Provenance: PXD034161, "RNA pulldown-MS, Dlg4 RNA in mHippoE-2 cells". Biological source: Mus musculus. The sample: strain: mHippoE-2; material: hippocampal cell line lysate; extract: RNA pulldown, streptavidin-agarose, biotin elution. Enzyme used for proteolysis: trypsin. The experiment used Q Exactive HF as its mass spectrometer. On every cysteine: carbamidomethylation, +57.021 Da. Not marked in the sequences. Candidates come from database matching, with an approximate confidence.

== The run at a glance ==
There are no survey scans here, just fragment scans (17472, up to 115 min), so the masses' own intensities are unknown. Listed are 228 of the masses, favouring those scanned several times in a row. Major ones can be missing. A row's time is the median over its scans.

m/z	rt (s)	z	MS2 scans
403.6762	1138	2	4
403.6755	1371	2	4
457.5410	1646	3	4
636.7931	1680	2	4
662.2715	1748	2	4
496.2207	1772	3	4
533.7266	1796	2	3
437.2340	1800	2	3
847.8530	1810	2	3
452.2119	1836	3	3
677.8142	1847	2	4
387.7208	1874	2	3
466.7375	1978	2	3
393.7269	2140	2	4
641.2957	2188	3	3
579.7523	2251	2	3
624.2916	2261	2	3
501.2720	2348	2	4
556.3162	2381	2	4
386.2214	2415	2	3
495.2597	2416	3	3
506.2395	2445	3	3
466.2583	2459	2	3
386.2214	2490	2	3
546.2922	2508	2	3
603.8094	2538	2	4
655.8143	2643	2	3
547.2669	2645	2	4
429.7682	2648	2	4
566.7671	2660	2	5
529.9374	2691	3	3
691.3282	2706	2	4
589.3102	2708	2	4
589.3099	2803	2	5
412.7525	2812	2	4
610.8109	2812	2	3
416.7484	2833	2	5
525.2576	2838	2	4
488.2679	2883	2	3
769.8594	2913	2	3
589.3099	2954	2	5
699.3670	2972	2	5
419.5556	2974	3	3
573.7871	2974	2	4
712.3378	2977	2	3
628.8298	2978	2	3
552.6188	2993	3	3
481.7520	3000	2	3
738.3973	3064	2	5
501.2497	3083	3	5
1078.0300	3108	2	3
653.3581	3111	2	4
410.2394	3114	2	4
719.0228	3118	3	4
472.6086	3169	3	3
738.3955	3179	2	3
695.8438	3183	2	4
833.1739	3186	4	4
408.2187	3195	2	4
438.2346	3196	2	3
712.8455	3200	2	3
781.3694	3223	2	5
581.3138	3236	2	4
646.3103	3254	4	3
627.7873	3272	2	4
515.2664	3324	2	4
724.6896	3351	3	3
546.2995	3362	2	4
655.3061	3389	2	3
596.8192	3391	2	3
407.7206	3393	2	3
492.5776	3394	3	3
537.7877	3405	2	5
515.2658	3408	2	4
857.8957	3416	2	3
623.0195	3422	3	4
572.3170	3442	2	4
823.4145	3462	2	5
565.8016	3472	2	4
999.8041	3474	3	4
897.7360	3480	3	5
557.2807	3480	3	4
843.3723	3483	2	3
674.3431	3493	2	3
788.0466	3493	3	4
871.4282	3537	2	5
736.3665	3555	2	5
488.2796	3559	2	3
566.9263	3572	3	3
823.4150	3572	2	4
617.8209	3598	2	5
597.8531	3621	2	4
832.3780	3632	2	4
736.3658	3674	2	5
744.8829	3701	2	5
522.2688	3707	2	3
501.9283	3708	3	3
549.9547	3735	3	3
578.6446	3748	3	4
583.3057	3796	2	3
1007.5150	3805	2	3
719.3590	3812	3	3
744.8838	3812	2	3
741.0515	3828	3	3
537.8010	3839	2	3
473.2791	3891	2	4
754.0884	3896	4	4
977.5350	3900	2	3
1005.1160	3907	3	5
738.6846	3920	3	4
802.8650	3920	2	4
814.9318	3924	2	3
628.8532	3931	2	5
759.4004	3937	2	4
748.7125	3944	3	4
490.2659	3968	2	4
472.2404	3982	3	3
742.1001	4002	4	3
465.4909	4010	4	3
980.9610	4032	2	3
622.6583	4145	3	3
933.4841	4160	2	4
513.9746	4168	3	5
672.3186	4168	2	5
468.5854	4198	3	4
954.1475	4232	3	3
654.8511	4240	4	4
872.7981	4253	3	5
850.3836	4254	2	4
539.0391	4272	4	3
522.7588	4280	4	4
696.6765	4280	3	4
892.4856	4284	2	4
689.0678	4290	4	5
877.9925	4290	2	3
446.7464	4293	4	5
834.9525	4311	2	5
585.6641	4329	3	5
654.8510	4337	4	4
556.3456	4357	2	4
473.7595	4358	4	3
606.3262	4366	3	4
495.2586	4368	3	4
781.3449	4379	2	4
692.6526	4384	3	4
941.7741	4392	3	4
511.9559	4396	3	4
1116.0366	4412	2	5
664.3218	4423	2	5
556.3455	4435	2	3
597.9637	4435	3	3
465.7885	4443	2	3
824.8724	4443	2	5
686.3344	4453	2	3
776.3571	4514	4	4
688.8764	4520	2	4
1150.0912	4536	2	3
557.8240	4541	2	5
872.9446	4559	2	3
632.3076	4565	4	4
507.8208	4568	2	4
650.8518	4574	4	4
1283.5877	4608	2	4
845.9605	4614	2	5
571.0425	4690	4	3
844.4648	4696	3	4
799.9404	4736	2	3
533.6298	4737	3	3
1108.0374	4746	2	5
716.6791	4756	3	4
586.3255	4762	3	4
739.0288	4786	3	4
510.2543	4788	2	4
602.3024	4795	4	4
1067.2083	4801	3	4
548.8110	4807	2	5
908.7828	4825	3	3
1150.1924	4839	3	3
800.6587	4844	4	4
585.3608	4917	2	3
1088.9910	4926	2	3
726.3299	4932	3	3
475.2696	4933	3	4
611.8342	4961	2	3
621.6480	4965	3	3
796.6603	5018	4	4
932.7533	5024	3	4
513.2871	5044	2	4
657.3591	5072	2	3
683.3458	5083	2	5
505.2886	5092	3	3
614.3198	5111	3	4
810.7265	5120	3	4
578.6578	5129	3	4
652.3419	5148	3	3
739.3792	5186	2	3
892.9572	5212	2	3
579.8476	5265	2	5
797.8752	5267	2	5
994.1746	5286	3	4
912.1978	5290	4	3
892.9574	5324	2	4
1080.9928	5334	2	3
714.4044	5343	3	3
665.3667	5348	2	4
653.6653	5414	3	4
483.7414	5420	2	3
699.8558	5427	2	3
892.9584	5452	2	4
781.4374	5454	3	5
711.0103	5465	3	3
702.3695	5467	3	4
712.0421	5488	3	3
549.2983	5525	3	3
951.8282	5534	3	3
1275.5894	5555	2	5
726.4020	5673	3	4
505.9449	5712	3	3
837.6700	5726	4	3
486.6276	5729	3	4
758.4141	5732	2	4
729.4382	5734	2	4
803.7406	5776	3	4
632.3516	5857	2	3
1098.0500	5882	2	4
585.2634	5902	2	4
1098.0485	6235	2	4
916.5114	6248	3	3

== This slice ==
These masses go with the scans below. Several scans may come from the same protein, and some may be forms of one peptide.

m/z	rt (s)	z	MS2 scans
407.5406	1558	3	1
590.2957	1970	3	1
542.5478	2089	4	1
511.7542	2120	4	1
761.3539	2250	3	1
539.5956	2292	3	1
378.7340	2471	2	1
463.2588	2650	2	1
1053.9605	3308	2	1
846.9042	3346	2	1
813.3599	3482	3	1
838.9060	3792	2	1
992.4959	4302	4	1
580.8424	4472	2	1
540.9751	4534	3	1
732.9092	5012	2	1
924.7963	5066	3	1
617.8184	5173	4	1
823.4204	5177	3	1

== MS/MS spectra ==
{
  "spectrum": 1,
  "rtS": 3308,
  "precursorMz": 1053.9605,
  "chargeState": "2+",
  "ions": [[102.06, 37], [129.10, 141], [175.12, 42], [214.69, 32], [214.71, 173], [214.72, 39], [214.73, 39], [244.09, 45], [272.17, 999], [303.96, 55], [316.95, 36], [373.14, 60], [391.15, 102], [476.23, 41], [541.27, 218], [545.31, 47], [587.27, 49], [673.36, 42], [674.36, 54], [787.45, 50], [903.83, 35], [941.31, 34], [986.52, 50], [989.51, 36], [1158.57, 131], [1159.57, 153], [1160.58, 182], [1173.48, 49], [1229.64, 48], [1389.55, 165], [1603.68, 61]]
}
Ion assignments:
y(2)	272.17
y(5)	541.27
y(12)	1389.55
b(4)	391.15
y(14)	1603.68
b(4)-H2O	373.14
y(10)	1173.48
b(6)-H2O	587.27
b(3)-H2O	244.09
y(1)	175.12
E immonium	102.06
ID: SSSEITLSECDVEEPGDPR, 0.90

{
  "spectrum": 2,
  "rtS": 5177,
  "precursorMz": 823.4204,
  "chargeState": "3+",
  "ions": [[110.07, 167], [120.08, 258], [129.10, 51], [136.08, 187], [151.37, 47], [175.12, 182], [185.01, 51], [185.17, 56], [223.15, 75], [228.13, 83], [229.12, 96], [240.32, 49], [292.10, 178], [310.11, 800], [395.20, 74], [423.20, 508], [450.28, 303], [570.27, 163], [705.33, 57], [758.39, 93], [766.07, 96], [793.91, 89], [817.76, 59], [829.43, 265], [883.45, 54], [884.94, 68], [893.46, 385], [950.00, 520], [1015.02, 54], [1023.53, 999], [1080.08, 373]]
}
Ion assignments:
y(18)²⁺	1023.53
b(3)	310.11
y(17)²⁺	950.00
b(4)	423.20
y(16)²⁺	893.46
y(19)²⁺	1080.08
y(7)²⁺	450.28
y(15)²⁺	829.43
F immonium	120.08
y(1)	175.12
b(3)-H2O	292.10
H immonium	110.07
b(5)	570.27
y(20)³⁺	766.07
int VE	229.12
y(13)²⁺	758.39
y(14)²⁺	793.91
int VQ	228.13
a(4)	395.20
y(16)-NH3²⁺	884.94
y(18)-NH3²⁺	1015.02
ID: GDHIFLQAAEGSVEDIRDIVQR, 0.90

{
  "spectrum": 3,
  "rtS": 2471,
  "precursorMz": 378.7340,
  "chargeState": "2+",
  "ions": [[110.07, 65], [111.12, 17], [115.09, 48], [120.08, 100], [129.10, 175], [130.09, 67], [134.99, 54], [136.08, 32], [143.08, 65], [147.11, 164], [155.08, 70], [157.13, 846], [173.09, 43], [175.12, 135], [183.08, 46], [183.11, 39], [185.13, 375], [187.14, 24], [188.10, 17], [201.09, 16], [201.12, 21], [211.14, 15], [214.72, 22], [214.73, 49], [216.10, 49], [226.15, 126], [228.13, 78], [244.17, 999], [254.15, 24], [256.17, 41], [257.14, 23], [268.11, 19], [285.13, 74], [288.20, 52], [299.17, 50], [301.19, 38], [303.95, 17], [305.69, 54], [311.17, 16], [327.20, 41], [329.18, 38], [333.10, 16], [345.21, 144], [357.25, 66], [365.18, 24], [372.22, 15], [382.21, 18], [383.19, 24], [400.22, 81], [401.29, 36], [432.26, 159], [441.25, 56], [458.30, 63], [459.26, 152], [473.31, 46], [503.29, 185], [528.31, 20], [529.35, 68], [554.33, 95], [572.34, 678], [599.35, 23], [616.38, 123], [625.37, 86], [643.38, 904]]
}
Ion assignments:
y(2)	244.17
y(6)	643.38
a(2)	157.13
y(5)	572.34
b(2)	185.13
y(1)-H2O	129.10
y(1)	147.11
y(4)	459.26
y(3)	345.21
y(2)-H2O	226.15
y(5)-H2O	554.33
y(6)-H2O	625.37
int ALNT	400.22
int LN	228.13
y(1)-NH3	130.09
y(4)-H2O	441.25
int ALN	299.17
int NT	216.10
y(3)-H2O	327.20
int LNT	329.18
int NT-CO	188.10
int LNT-H2O	311.17
ID: LALNTPK, 0.99

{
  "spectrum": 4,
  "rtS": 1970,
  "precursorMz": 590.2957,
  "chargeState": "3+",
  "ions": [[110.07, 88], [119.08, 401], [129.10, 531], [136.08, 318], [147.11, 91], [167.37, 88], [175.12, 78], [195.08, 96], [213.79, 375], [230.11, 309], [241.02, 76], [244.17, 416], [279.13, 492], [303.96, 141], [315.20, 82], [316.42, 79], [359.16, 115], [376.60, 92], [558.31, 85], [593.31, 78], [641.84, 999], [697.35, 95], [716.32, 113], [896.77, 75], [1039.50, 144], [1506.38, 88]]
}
Ion assignments:
y(13)²⁺	641.84
y(1)-H2O	129.10
y(2)	244.17
b(2)	230.11
b(3)	359.16
y(14)-NH3²⁺	697.35
y(1)	147.11
y(3)	315.20
y(12)²⁺	593.31
ID: TQEQPPGSKEDSVAAPK, 0.90

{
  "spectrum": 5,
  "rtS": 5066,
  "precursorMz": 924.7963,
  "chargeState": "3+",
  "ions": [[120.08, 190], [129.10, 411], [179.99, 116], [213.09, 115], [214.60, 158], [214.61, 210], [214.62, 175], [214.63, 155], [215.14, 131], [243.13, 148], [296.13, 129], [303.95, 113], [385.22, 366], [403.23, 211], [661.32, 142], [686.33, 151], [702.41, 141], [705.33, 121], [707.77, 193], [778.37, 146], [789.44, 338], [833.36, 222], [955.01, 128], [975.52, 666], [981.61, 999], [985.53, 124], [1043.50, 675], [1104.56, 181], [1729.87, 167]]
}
Ion assignments:
b(9)	1043.50
y(9)	975.52
y(1)-H2O	129.10
b(3)	385.22
y(8)	789.44
b(7)	833.36
y(4)	403.23
y(10)	1104.56
y(17)	1729.87
b(6)	686.33
int LE	243.13
b(15)²⁺	778.37
y(7)	702.41
int LE-CO	215.14
b(13)-H2O²⁺	705.33
int DP	213.09
ID: RLDPGM(ox)M(ox)PLPDTAAGLEWSSLVNAAK, 0.90

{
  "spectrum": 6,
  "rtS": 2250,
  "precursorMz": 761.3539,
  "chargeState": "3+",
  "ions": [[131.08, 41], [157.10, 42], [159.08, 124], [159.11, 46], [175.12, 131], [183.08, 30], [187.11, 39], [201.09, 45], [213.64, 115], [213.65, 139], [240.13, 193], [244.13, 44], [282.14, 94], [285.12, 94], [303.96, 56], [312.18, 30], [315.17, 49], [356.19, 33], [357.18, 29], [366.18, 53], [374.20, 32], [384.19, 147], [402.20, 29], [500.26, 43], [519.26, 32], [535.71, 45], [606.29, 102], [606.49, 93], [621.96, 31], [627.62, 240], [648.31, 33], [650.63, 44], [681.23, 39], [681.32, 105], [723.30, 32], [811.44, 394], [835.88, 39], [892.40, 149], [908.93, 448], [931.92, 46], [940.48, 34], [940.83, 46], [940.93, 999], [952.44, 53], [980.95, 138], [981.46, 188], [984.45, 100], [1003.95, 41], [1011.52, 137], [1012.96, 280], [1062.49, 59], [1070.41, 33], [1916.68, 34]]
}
Ion assignments:
y(18)²⁺	940.93
y(18)-CH4SO²⁺	908.93
y(7)	811.44
y(20)²⁺	1012.96
b(3)-H2O	240.13
y(20)-CH4SO²⁺ isotope	981.46
y(17)²⁺	892.40
b(5)-H2O	384.19
y(20)-CH4SO²⁺	980.95
y(9)	1011.52
y(1)	175.12
b(2)	159.08
y(19)²⁺	984.45
y(21)²⁺	1062.49
y(19)-CH4SO²⁺	952.44
b(4)	315.17
y(18)-H2O²⁺	931.92
int SV-CO	159.11
int EA	201.09
int SVG	244.13
y(4)	500.26
int VG	157.10
y(20)-H2O²⁺	1003.95
a(2)	131.08
int SV	187.11
y(8)	940.48
y(11)²⁺	648.31
a(5)	374.20
y(2)	312.18
int EA-H2O	183.08
b(5)	402.20
ID: ASVGSPGGSSEAHM(ox)AEPTLSTHR, 0.99

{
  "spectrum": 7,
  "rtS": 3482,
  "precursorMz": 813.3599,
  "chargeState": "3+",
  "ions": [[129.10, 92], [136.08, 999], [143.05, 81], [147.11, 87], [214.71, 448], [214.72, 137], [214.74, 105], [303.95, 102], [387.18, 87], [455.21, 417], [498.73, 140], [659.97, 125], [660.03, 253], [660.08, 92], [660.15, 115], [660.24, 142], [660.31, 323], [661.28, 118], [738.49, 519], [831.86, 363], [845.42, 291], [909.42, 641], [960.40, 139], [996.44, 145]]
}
Ion assignments:
Y immonium	136.08
y(8)	909.42
y(8)²⁺	455.21
y(8)-CH4SO	845.42
y(9)	996.44
y(9)²⁺	498.73
b(8)	661.28
y(1)-H2O	129.10
y(1)	147.11
int GIDT	387.18
ID: GGSSDSGIDTTLYTSSPSCM(ox)SLAK, 0.60

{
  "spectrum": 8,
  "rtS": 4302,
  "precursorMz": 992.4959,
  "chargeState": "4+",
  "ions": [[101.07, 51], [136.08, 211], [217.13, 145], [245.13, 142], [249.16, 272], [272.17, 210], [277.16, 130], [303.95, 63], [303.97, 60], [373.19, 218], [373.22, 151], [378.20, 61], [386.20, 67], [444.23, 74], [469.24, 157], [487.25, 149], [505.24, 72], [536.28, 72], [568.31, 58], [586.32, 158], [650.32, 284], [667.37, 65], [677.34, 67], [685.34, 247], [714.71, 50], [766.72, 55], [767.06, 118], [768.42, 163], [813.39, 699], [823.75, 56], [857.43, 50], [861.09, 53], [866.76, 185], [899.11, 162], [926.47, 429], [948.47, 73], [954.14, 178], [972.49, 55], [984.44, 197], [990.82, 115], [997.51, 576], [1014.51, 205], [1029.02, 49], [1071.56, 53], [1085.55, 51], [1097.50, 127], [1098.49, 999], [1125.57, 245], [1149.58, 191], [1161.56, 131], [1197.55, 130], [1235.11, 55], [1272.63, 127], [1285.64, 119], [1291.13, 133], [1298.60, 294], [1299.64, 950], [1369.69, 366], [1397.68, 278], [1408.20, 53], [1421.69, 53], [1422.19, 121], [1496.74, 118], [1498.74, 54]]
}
Ion assignments:
b(24)²⁺	1299.64
y(6)	813.39
y(8)	997.51
y(7)	926.47
y(11)	1369.69
y(5)	650.32
a(2)	249.16
y(11)²⁺	685.34
y(9)	1125.57
int PFQ	373.19
Y immonium	136.08
y(2)	272.17
b(28)³⁺	1014.51
b(20)²⁺	1149.58
b(24)³⁺	866.76
b(25)³⁺	899.11
y(3)	373.22
int PF-CO	217.13
int PF	245.13
b(24)-NH3²⁺	1291.13
b(2)	277.16
y(10)	1272.63
b(26)²⁺ isotope	1422.19
b(20)³⁺ isotope	767.06
b(27)³⁺	990.82
int PFQA	444.23
y(4)	536.28
b(3)	378.20
b(23)³⁺	823.75
b(20)³⁺	766.72
b(23)²⁺	1235.11
y(12)	1498.74
b(26)²⁺	1421.69
b(19)²⁺	1085.55
Q immonium	101.07
b(18)²⁺	1029.02
ID: IYTLSSNKPQRPGFSHENIQGGGEPFQALYNYTPR, 0.90

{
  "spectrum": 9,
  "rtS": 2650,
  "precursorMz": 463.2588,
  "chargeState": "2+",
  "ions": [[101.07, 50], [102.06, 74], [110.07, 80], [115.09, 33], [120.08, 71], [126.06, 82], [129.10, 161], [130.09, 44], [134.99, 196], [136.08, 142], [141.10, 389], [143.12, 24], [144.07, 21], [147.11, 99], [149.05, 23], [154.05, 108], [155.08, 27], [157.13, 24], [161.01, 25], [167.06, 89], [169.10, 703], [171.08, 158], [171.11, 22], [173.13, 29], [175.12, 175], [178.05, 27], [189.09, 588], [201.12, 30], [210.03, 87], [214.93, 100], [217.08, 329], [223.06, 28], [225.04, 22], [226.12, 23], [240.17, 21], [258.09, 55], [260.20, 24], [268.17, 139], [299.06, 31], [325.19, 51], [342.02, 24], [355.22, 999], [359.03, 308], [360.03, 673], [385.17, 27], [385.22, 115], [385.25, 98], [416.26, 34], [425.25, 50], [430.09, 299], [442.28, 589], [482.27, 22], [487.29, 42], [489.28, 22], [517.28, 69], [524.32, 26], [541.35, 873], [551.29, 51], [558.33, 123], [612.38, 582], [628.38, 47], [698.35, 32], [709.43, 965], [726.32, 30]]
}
Ion assignments:
y(7)²⁺	355.22
y(7)	709.43
y(5)	541.35
int PA	169.10
y(4)	442.28
a(2)	189.09
y(6)	612.38
int PA-CO	141.10
b(2)	217.08
y(1)	175.12
int PAV	268.17
y(3)	385.25
E immonium	102.06
int PAVG	325.19
y(4)-NH3	425.25
int GP	155.08
b(4)	385.17
y(5)-NH3	524.32
int AV-CO	143.12
int AV	171.11
ID: SEPAVGPLR, 0.99

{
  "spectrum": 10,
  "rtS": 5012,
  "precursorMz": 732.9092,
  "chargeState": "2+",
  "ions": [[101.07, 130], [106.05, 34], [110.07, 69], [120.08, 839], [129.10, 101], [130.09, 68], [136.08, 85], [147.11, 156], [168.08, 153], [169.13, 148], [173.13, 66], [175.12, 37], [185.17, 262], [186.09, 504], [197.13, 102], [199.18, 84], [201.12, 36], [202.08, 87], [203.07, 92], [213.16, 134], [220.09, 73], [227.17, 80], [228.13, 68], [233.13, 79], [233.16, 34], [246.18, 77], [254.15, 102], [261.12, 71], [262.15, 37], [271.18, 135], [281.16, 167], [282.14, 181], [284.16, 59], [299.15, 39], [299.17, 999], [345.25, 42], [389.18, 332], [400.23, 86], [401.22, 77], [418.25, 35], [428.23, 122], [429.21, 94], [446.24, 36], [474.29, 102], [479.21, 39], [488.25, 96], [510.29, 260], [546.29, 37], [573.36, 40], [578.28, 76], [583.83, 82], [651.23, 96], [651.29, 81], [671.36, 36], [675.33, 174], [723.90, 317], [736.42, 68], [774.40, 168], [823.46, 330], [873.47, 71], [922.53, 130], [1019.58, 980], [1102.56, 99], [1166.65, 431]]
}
Ion assignments:
b(3)	299.17
y(9)	1019.58
F immonium	120.08
b(2)	186.09
y(10)	1166.65
y(7)	823.46
precursor-H2O²⁺	723.90
y(9)²⁺	510.29
b(3)-NH3	282.14
int PVSYVE	675.33
b(3)-H2O	281.16
y(1)	147.11
b(2)-H2O	168.08
int PV-CO	169.13
a(3)	271.18
a(1)	101.07
y(8)	922.53
b(4)-H2O	428.23
y(4)	474.29
int PV	197.13
y(1)-H2O	129.10
b(10)-H2O	1102.56
b(4)-NH3	429.21
Y immonium	136.08
y(10)²⁺	583.83
y(2)	246.18
y(6)	736.42
y(1)-NH3	130.09
int PVS	284.16
y(3)	345.25
y(5)	573.36
int SYVE	479.21
int PVSYV	546.29
b(4)	446.24
a(4)	418.25
ID: QGIFPVSYVEVVK, 0.99

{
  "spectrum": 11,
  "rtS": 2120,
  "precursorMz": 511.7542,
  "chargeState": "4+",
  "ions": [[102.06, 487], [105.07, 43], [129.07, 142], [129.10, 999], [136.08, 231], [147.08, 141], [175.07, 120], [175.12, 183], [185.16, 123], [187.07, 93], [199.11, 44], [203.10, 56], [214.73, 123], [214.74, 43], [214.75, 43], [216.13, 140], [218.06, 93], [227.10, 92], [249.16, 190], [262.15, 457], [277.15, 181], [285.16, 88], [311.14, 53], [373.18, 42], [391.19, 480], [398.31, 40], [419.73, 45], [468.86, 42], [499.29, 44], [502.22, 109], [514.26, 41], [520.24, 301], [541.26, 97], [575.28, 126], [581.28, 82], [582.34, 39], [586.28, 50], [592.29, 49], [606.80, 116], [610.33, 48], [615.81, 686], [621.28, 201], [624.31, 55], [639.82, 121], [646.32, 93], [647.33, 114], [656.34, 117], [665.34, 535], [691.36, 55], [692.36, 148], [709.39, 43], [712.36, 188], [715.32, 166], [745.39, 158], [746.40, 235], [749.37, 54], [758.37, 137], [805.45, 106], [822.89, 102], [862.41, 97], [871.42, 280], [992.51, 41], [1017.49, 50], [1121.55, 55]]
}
Ion assignments:
y(11)²⁺	615.81
y(12)²⁺	665.34
E immonium	102.06
y(3)	391.19
y(2)	262.15
y(4)	520.24
b(9)	871.42
y(5)	621.28
b(14)²⁺	712.36
y(1)	175.12
b(7)	715.32
a(2)	147.08
int SK	216.13
y(14)²⁺	758.37
b(2)	175.07
y(12)-H2O²⁺	656.34
y(11)-H2O²⁺	606.80
y(4)-H2O	502.22
y(15)²⁺	822.89
y(16)-H2O²⁺	862.41
int EG	187.07
int PE	227.10
b(3)-H2O	285.16
y(16)³⁺	581.28
y(14)-H2O²⁺	749.37
y(5)²⁺	311.14
y(9)	1017.49
b(6)	586.28
b(12)-H2O²⁺	610.33
int PE-CO	199.11
y(3)-H2O	373.18
b(10)²⁺	514.26
ID: SSKPEGEVGRPLGETEESR, 0.99

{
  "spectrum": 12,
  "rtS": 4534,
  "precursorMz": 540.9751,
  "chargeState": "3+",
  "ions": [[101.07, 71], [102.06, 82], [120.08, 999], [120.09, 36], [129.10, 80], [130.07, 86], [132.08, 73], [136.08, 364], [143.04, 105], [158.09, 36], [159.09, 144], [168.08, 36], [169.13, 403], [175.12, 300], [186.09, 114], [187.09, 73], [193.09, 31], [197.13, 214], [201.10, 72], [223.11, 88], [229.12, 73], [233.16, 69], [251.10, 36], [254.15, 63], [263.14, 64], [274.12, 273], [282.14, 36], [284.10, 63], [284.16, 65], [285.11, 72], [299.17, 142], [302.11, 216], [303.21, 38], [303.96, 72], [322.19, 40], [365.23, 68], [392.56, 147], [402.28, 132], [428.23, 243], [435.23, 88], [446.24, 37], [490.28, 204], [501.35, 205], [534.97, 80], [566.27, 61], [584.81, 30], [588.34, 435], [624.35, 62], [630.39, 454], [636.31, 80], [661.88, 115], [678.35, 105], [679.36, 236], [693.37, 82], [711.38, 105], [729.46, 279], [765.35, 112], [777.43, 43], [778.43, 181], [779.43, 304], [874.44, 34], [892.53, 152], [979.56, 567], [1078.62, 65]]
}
Against scan 10, the neutral mass is about 156.10 Da heavier. Shared peaks include that scan's b(2), b(3) and b(4). Moved by the same mass: scan 10's y(1) to 303.21 (y(2) here), y(2) to 402.28 (y(3) here), y(3) to 501.35 (y(4) here), y(4) to 630.39 (y(5) here), y(5) to 729.46 (y(6) here).
Ion assignments:
F immonium	120.08
y(8)	979.56
y(5)	630.39
y(10)²⁺	588.34
int PV-CO	169.13
Y immonium	136.08
y(1)	175.12
y(6)	729.46
b(4)-H2O	428.23
int PV	197.13
y(4)	501.35
y(8)²⁺	490.28
y(7)	892.53
b(3)	299.17
y(3)	402.28
y(11)²⁺	661.88
b(2)	186.09
b(7)-H2O	711.38
int SY-CO	223.11
E immonium	102.06
precursor-H2O³⁺	534.97
int VE	229.12
a(1)	101.07
y(6)²⁺	365.23
y(9)	1078.62
int PVS	284.16
b(6)-H2O	624.35
y(2)	303.21
b(4)	446.24
a(2)	158.09
int SY	251.10
b(2)-H2O	168.08
b(3)-NH3	282.14
b(8)-H2O	874.44
ID: QGIFPVSYVEVVKR, 0.99

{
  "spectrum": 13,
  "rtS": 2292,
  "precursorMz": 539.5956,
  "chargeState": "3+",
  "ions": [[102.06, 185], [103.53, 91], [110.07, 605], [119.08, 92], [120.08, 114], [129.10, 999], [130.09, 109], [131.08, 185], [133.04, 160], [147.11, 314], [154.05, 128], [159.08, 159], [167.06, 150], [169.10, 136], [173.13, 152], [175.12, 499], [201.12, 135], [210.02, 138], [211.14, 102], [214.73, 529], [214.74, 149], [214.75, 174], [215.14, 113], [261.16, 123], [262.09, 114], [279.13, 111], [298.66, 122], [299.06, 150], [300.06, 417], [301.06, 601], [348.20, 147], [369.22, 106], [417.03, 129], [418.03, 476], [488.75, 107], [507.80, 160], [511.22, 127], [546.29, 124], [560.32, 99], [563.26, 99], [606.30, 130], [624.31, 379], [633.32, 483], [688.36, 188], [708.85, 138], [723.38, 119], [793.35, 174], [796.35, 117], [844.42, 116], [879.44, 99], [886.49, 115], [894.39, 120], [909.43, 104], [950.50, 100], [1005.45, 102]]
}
Ion assignments:
y(1)-H2O	129.10
H immonium	110.07
y(6)	633.32
b(6)	624.31
y(1)	147.11
y(2)²⁺	131.08
y(7)	793.35
C(cam) immonium	133.04
b(2)	159.08
b(6)-H2O	606.30
b(5)	511.22
y(5)	546.29
y(2)	261.16
y(8)	894.39
b(7)	723.38
y(1)-NH3	130.09
ID: TGQHSLVTCSGDLNK, 0.99

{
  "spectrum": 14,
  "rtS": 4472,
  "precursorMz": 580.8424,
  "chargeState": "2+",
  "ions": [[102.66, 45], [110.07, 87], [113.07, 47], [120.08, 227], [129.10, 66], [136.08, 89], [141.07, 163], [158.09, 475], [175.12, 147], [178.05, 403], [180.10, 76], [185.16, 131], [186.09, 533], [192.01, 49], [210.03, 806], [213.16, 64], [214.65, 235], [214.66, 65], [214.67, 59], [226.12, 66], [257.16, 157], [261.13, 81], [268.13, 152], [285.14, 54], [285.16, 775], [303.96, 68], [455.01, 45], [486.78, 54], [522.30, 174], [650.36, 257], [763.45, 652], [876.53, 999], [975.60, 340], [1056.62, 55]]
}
Ion assignments:
y(7)	876.53
b(3)	285.16
y(6)	763.45
b(2)	186.09
a(2)	158.09
y(8)	975.60
y(5)	650.36
F immonium	120.08
y(4)	522.30
a(3)	257.16
b(3)-NH3	268.13
y(1)	175.12
int VI-CO	185.16
int VI	213.16
ID: NAVIIQSFIR, 0.99

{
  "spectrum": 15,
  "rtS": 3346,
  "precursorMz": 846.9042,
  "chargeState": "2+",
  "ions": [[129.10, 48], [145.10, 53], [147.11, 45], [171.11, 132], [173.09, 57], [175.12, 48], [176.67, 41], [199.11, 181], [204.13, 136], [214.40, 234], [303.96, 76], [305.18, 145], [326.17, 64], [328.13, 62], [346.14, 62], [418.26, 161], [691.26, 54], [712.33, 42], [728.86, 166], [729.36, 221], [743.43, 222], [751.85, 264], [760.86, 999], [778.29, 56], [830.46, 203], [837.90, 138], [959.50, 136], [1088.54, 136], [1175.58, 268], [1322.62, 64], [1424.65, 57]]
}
Ion assignments:
y(14)²⁺	760.86
y(11)	1175.58
y(14)-H2O²⁺	751.85
y(7)	743.43
y(14)-CH4SO²⁺ isotope	729.36
y(8)	830.46
int TP	199.11
y(14)-CH4SO²⁺	728.86
y(4)	418.26
y(3)	305.18
precursor-H2O²⁺	837.90
y(10)	1088.54
y(2)	204.13
y(9)	959.50
int TP-CO	171.11
y(12)	1322.62
int PLD	326.17
int PTM(ox)-H2O	328.13
int PTM(ox)	346.14
b(2)	173.09
int PTM(ox)SEE	691.26
a(2)	145.10
y(1)-H2O	129.10
y(1)	147.11
y(13)²⁺	712.33
ID: ATPTM(ox)SEESPLDLTGK, 0.99

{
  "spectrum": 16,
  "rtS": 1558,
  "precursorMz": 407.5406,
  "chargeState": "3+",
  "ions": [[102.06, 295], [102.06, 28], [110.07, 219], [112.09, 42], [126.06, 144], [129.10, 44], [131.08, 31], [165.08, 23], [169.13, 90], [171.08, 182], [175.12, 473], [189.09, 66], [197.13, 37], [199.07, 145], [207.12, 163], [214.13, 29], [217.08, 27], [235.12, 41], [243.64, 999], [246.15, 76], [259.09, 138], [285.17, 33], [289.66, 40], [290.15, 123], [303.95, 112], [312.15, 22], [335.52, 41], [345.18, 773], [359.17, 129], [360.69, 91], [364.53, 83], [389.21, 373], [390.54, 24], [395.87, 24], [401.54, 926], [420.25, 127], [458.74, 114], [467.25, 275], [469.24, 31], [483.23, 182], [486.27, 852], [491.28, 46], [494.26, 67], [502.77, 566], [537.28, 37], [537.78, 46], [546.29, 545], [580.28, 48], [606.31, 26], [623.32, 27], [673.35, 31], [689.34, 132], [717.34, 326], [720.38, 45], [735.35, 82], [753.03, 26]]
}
Ion assignments:
y(4)²⁺	243.64
precursor-H2O³⁺	401.54
y(4)	486.27
y(9)²⁺	502.77
y(10)²⁺	546.29
y(1)	175.12
y(3)	389.21
b(7)-H2O	717.34
a(1)	102.06
y(8)²⁺	467.25
H immonium	110.07
b(5)-H2O	483.23
int PH-CO	207.12
b(2)-H2O	199.07
b(7)-H2O²⁺	359.17
y(2)	290.15
y(8)-NH3²⁺	458.74
y(6)²⁺	360.69
int PV-CO	169.13
y(10)³⁺	364.53
b(7)	735.35
y(9)-NH3²⁺	494.26
a(2)	189.09
b(6)-H2O	580.28
y(10)-NH3²⁺	537.78
y(6)	720.38
R-NH3 immonium	112.09
int PH	235.12
y(9)³⁺	335.52
int PV	197.13
y(10)-H2O²⁺	537.28
int AGR	285.17
y(4)-NH3	469.24
int GR	214.13
y(5)	623.32
b(2)	217.08
int PVD	312.15
ID: ESAGRPHPVDR, 0.99

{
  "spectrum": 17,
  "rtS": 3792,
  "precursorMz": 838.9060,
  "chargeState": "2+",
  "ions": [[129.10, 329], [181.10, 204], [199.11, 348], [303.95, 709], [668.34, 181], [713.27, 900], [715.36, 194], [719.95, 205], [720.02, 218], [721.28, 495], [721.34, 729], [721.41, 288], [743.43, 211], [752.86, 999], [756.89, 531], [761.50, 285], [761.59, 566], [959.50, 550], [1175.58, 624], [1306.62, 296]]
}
Against scan 15, the neutral mass is about 16.00 Da lighter. Shared peaks include that scan's y(7), y(9) and y(11). Shifted by that mass, divided by the ion's charge: that scan's y(12) to 1306.62, y(14)²⁺ to 752.86.
Ion assignments:
y(14)²⁺	752.86
y(11)	1175.58
y(9)	959.50
y(1)-H2O	129.10
y(12)	1306.62
y(7)	743.43
ID: ATPTMSEESPLDLTGK, 0.90

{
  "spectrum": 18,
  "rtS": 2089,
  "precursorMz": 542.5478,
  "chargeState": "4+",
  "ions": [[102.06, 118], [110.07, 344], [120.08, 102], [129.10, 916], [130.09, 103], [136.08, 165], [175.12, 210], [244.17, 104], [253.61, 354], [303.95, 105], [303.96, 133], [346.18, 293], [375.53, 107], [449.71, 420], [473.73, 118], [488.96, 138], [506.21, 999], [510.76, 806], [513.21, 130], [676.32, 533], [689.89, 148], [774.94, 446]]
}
Ion assignments:
y(5)	506.21
y(7)	676.32
b(15)²⁺	774.94
y(5)²⁺	253.61
H immonium	110.07
y(4)	346.18
y(1)	175.12
b(13)²⁺	689.89
ID: APRPTKPHKPPGNIGLCGGGR, 0.90

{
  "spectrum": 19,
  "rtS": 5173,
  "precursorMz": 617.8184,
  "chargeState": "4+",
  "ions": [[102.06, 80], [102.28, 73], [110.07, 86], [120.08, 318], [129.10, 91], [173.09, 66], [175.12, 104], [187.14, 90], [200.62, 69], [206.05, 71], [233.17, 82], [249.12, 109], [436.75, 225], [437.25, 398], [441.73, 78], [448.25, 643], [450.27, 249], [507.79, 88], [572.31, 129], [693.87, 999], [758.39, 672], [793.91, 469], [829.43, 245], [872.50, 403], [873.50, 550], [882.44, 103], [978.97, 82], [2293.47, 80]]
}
The same neutral mass as scan 2, at another charge and at about the same time. Shared peaks include scan 2's y(1), y(7)²⁺, y(13)²⁺, y(14)²⁺ and y(15)²⁺.
Ion assignments:
y(12)²⁺	693.87
y(13)²⁺	758.39
y(14)²⁺	793.91
F immonium	120.08
y(7)²⁺	450.27
y(15)²⁺	829.43
y(9)²⁺	572.31
y(1)	175.12
b(8)	882.44
y(8)²⁺	507.79
H immonium	110.07
E immonium	102.06
b(8)²⁺	441.73
ID: GDHIFLQAAEGSVEDIRDIVQR, 0.90

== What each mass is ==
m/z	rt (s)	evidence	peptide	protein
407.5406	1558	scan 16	ESAGRPHPVDR	Sipa1l3
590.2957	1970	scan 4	TQEQPPGSKEDSVAAPK	Arhgap23
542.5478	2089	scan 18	APRPTKPHKPPGNIGLCGGGR	Sipa1l3
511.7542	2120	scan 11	SSKPEGEVGRPLGETEESR	Sipa1l3
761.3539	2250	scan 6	ASVGSPGGSSEAHM(ox)AEPTLSTHR	Sipa1l3
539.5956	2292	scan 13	TGQHSLVTCSGDLNK	Parp2
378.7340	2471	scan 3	LALNTPK	Sipa1l3
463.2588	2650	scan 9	SEPAVGPLR	Sorbs2
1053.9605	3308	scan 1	SSSEITLSECDVEEPGDPR	Sipa1l3
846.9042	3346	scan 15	ATPTM(ox)SEESPLDLTGK	Sipa1l3
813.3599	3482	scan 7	GGSSDSGIDTTLYTSSPSCM(ox)SLAK (uncertain)	Sipa1l3, if the peptide is right
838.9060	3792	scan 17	ATPTMSEESPLDLTGK	Sipa1l3
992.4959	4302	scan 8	IYTLSSNKPQRPGFSHENIQGGGEPFQALYNYTPR	Sorbs2
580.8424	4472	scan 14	NAVIIQSFIR	Ube3c
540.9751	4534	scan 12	QGIFPVSYVEVVKR	Sorbs2
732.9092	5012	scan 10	QGIFPVSYVEVVK	Sorbs2
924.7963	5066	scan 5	RLDPGM(ox)M(ox)PLPDTAAGLEWSSLVNAAK	Sipa1l3
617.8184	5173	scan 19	GDHIFLQAAEGSVEDIRDIVQR	Sipa1l3
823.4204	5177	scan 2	GDHIFLQAAEGSVEDIRDIVQR	Sipa1l3

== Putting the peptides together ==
- Scans 1, 2, 3, 5, 6, 11, 15, 16, 17, 18 and 19: 9 peptides of Signal-induced proliferation-associated 1-like protein 3 (Sipa1l3, G3X9J0). These scans cover residues 164-182, 300-318, 440-462, 594-600, 927-948, 1322-1353, 1628-1653 and 1697-1712 of its 1776 residues. Scan 7 may belong here too.
- Scans 8, 9, 10 and 12: 4 peptides of Sorbin and SH3 domain-containing protein 2 (Sorbs2, Q3UTJ2). These scans cover residues 339-347, 1066-1079 and 1101-1135 of its 1180 residues.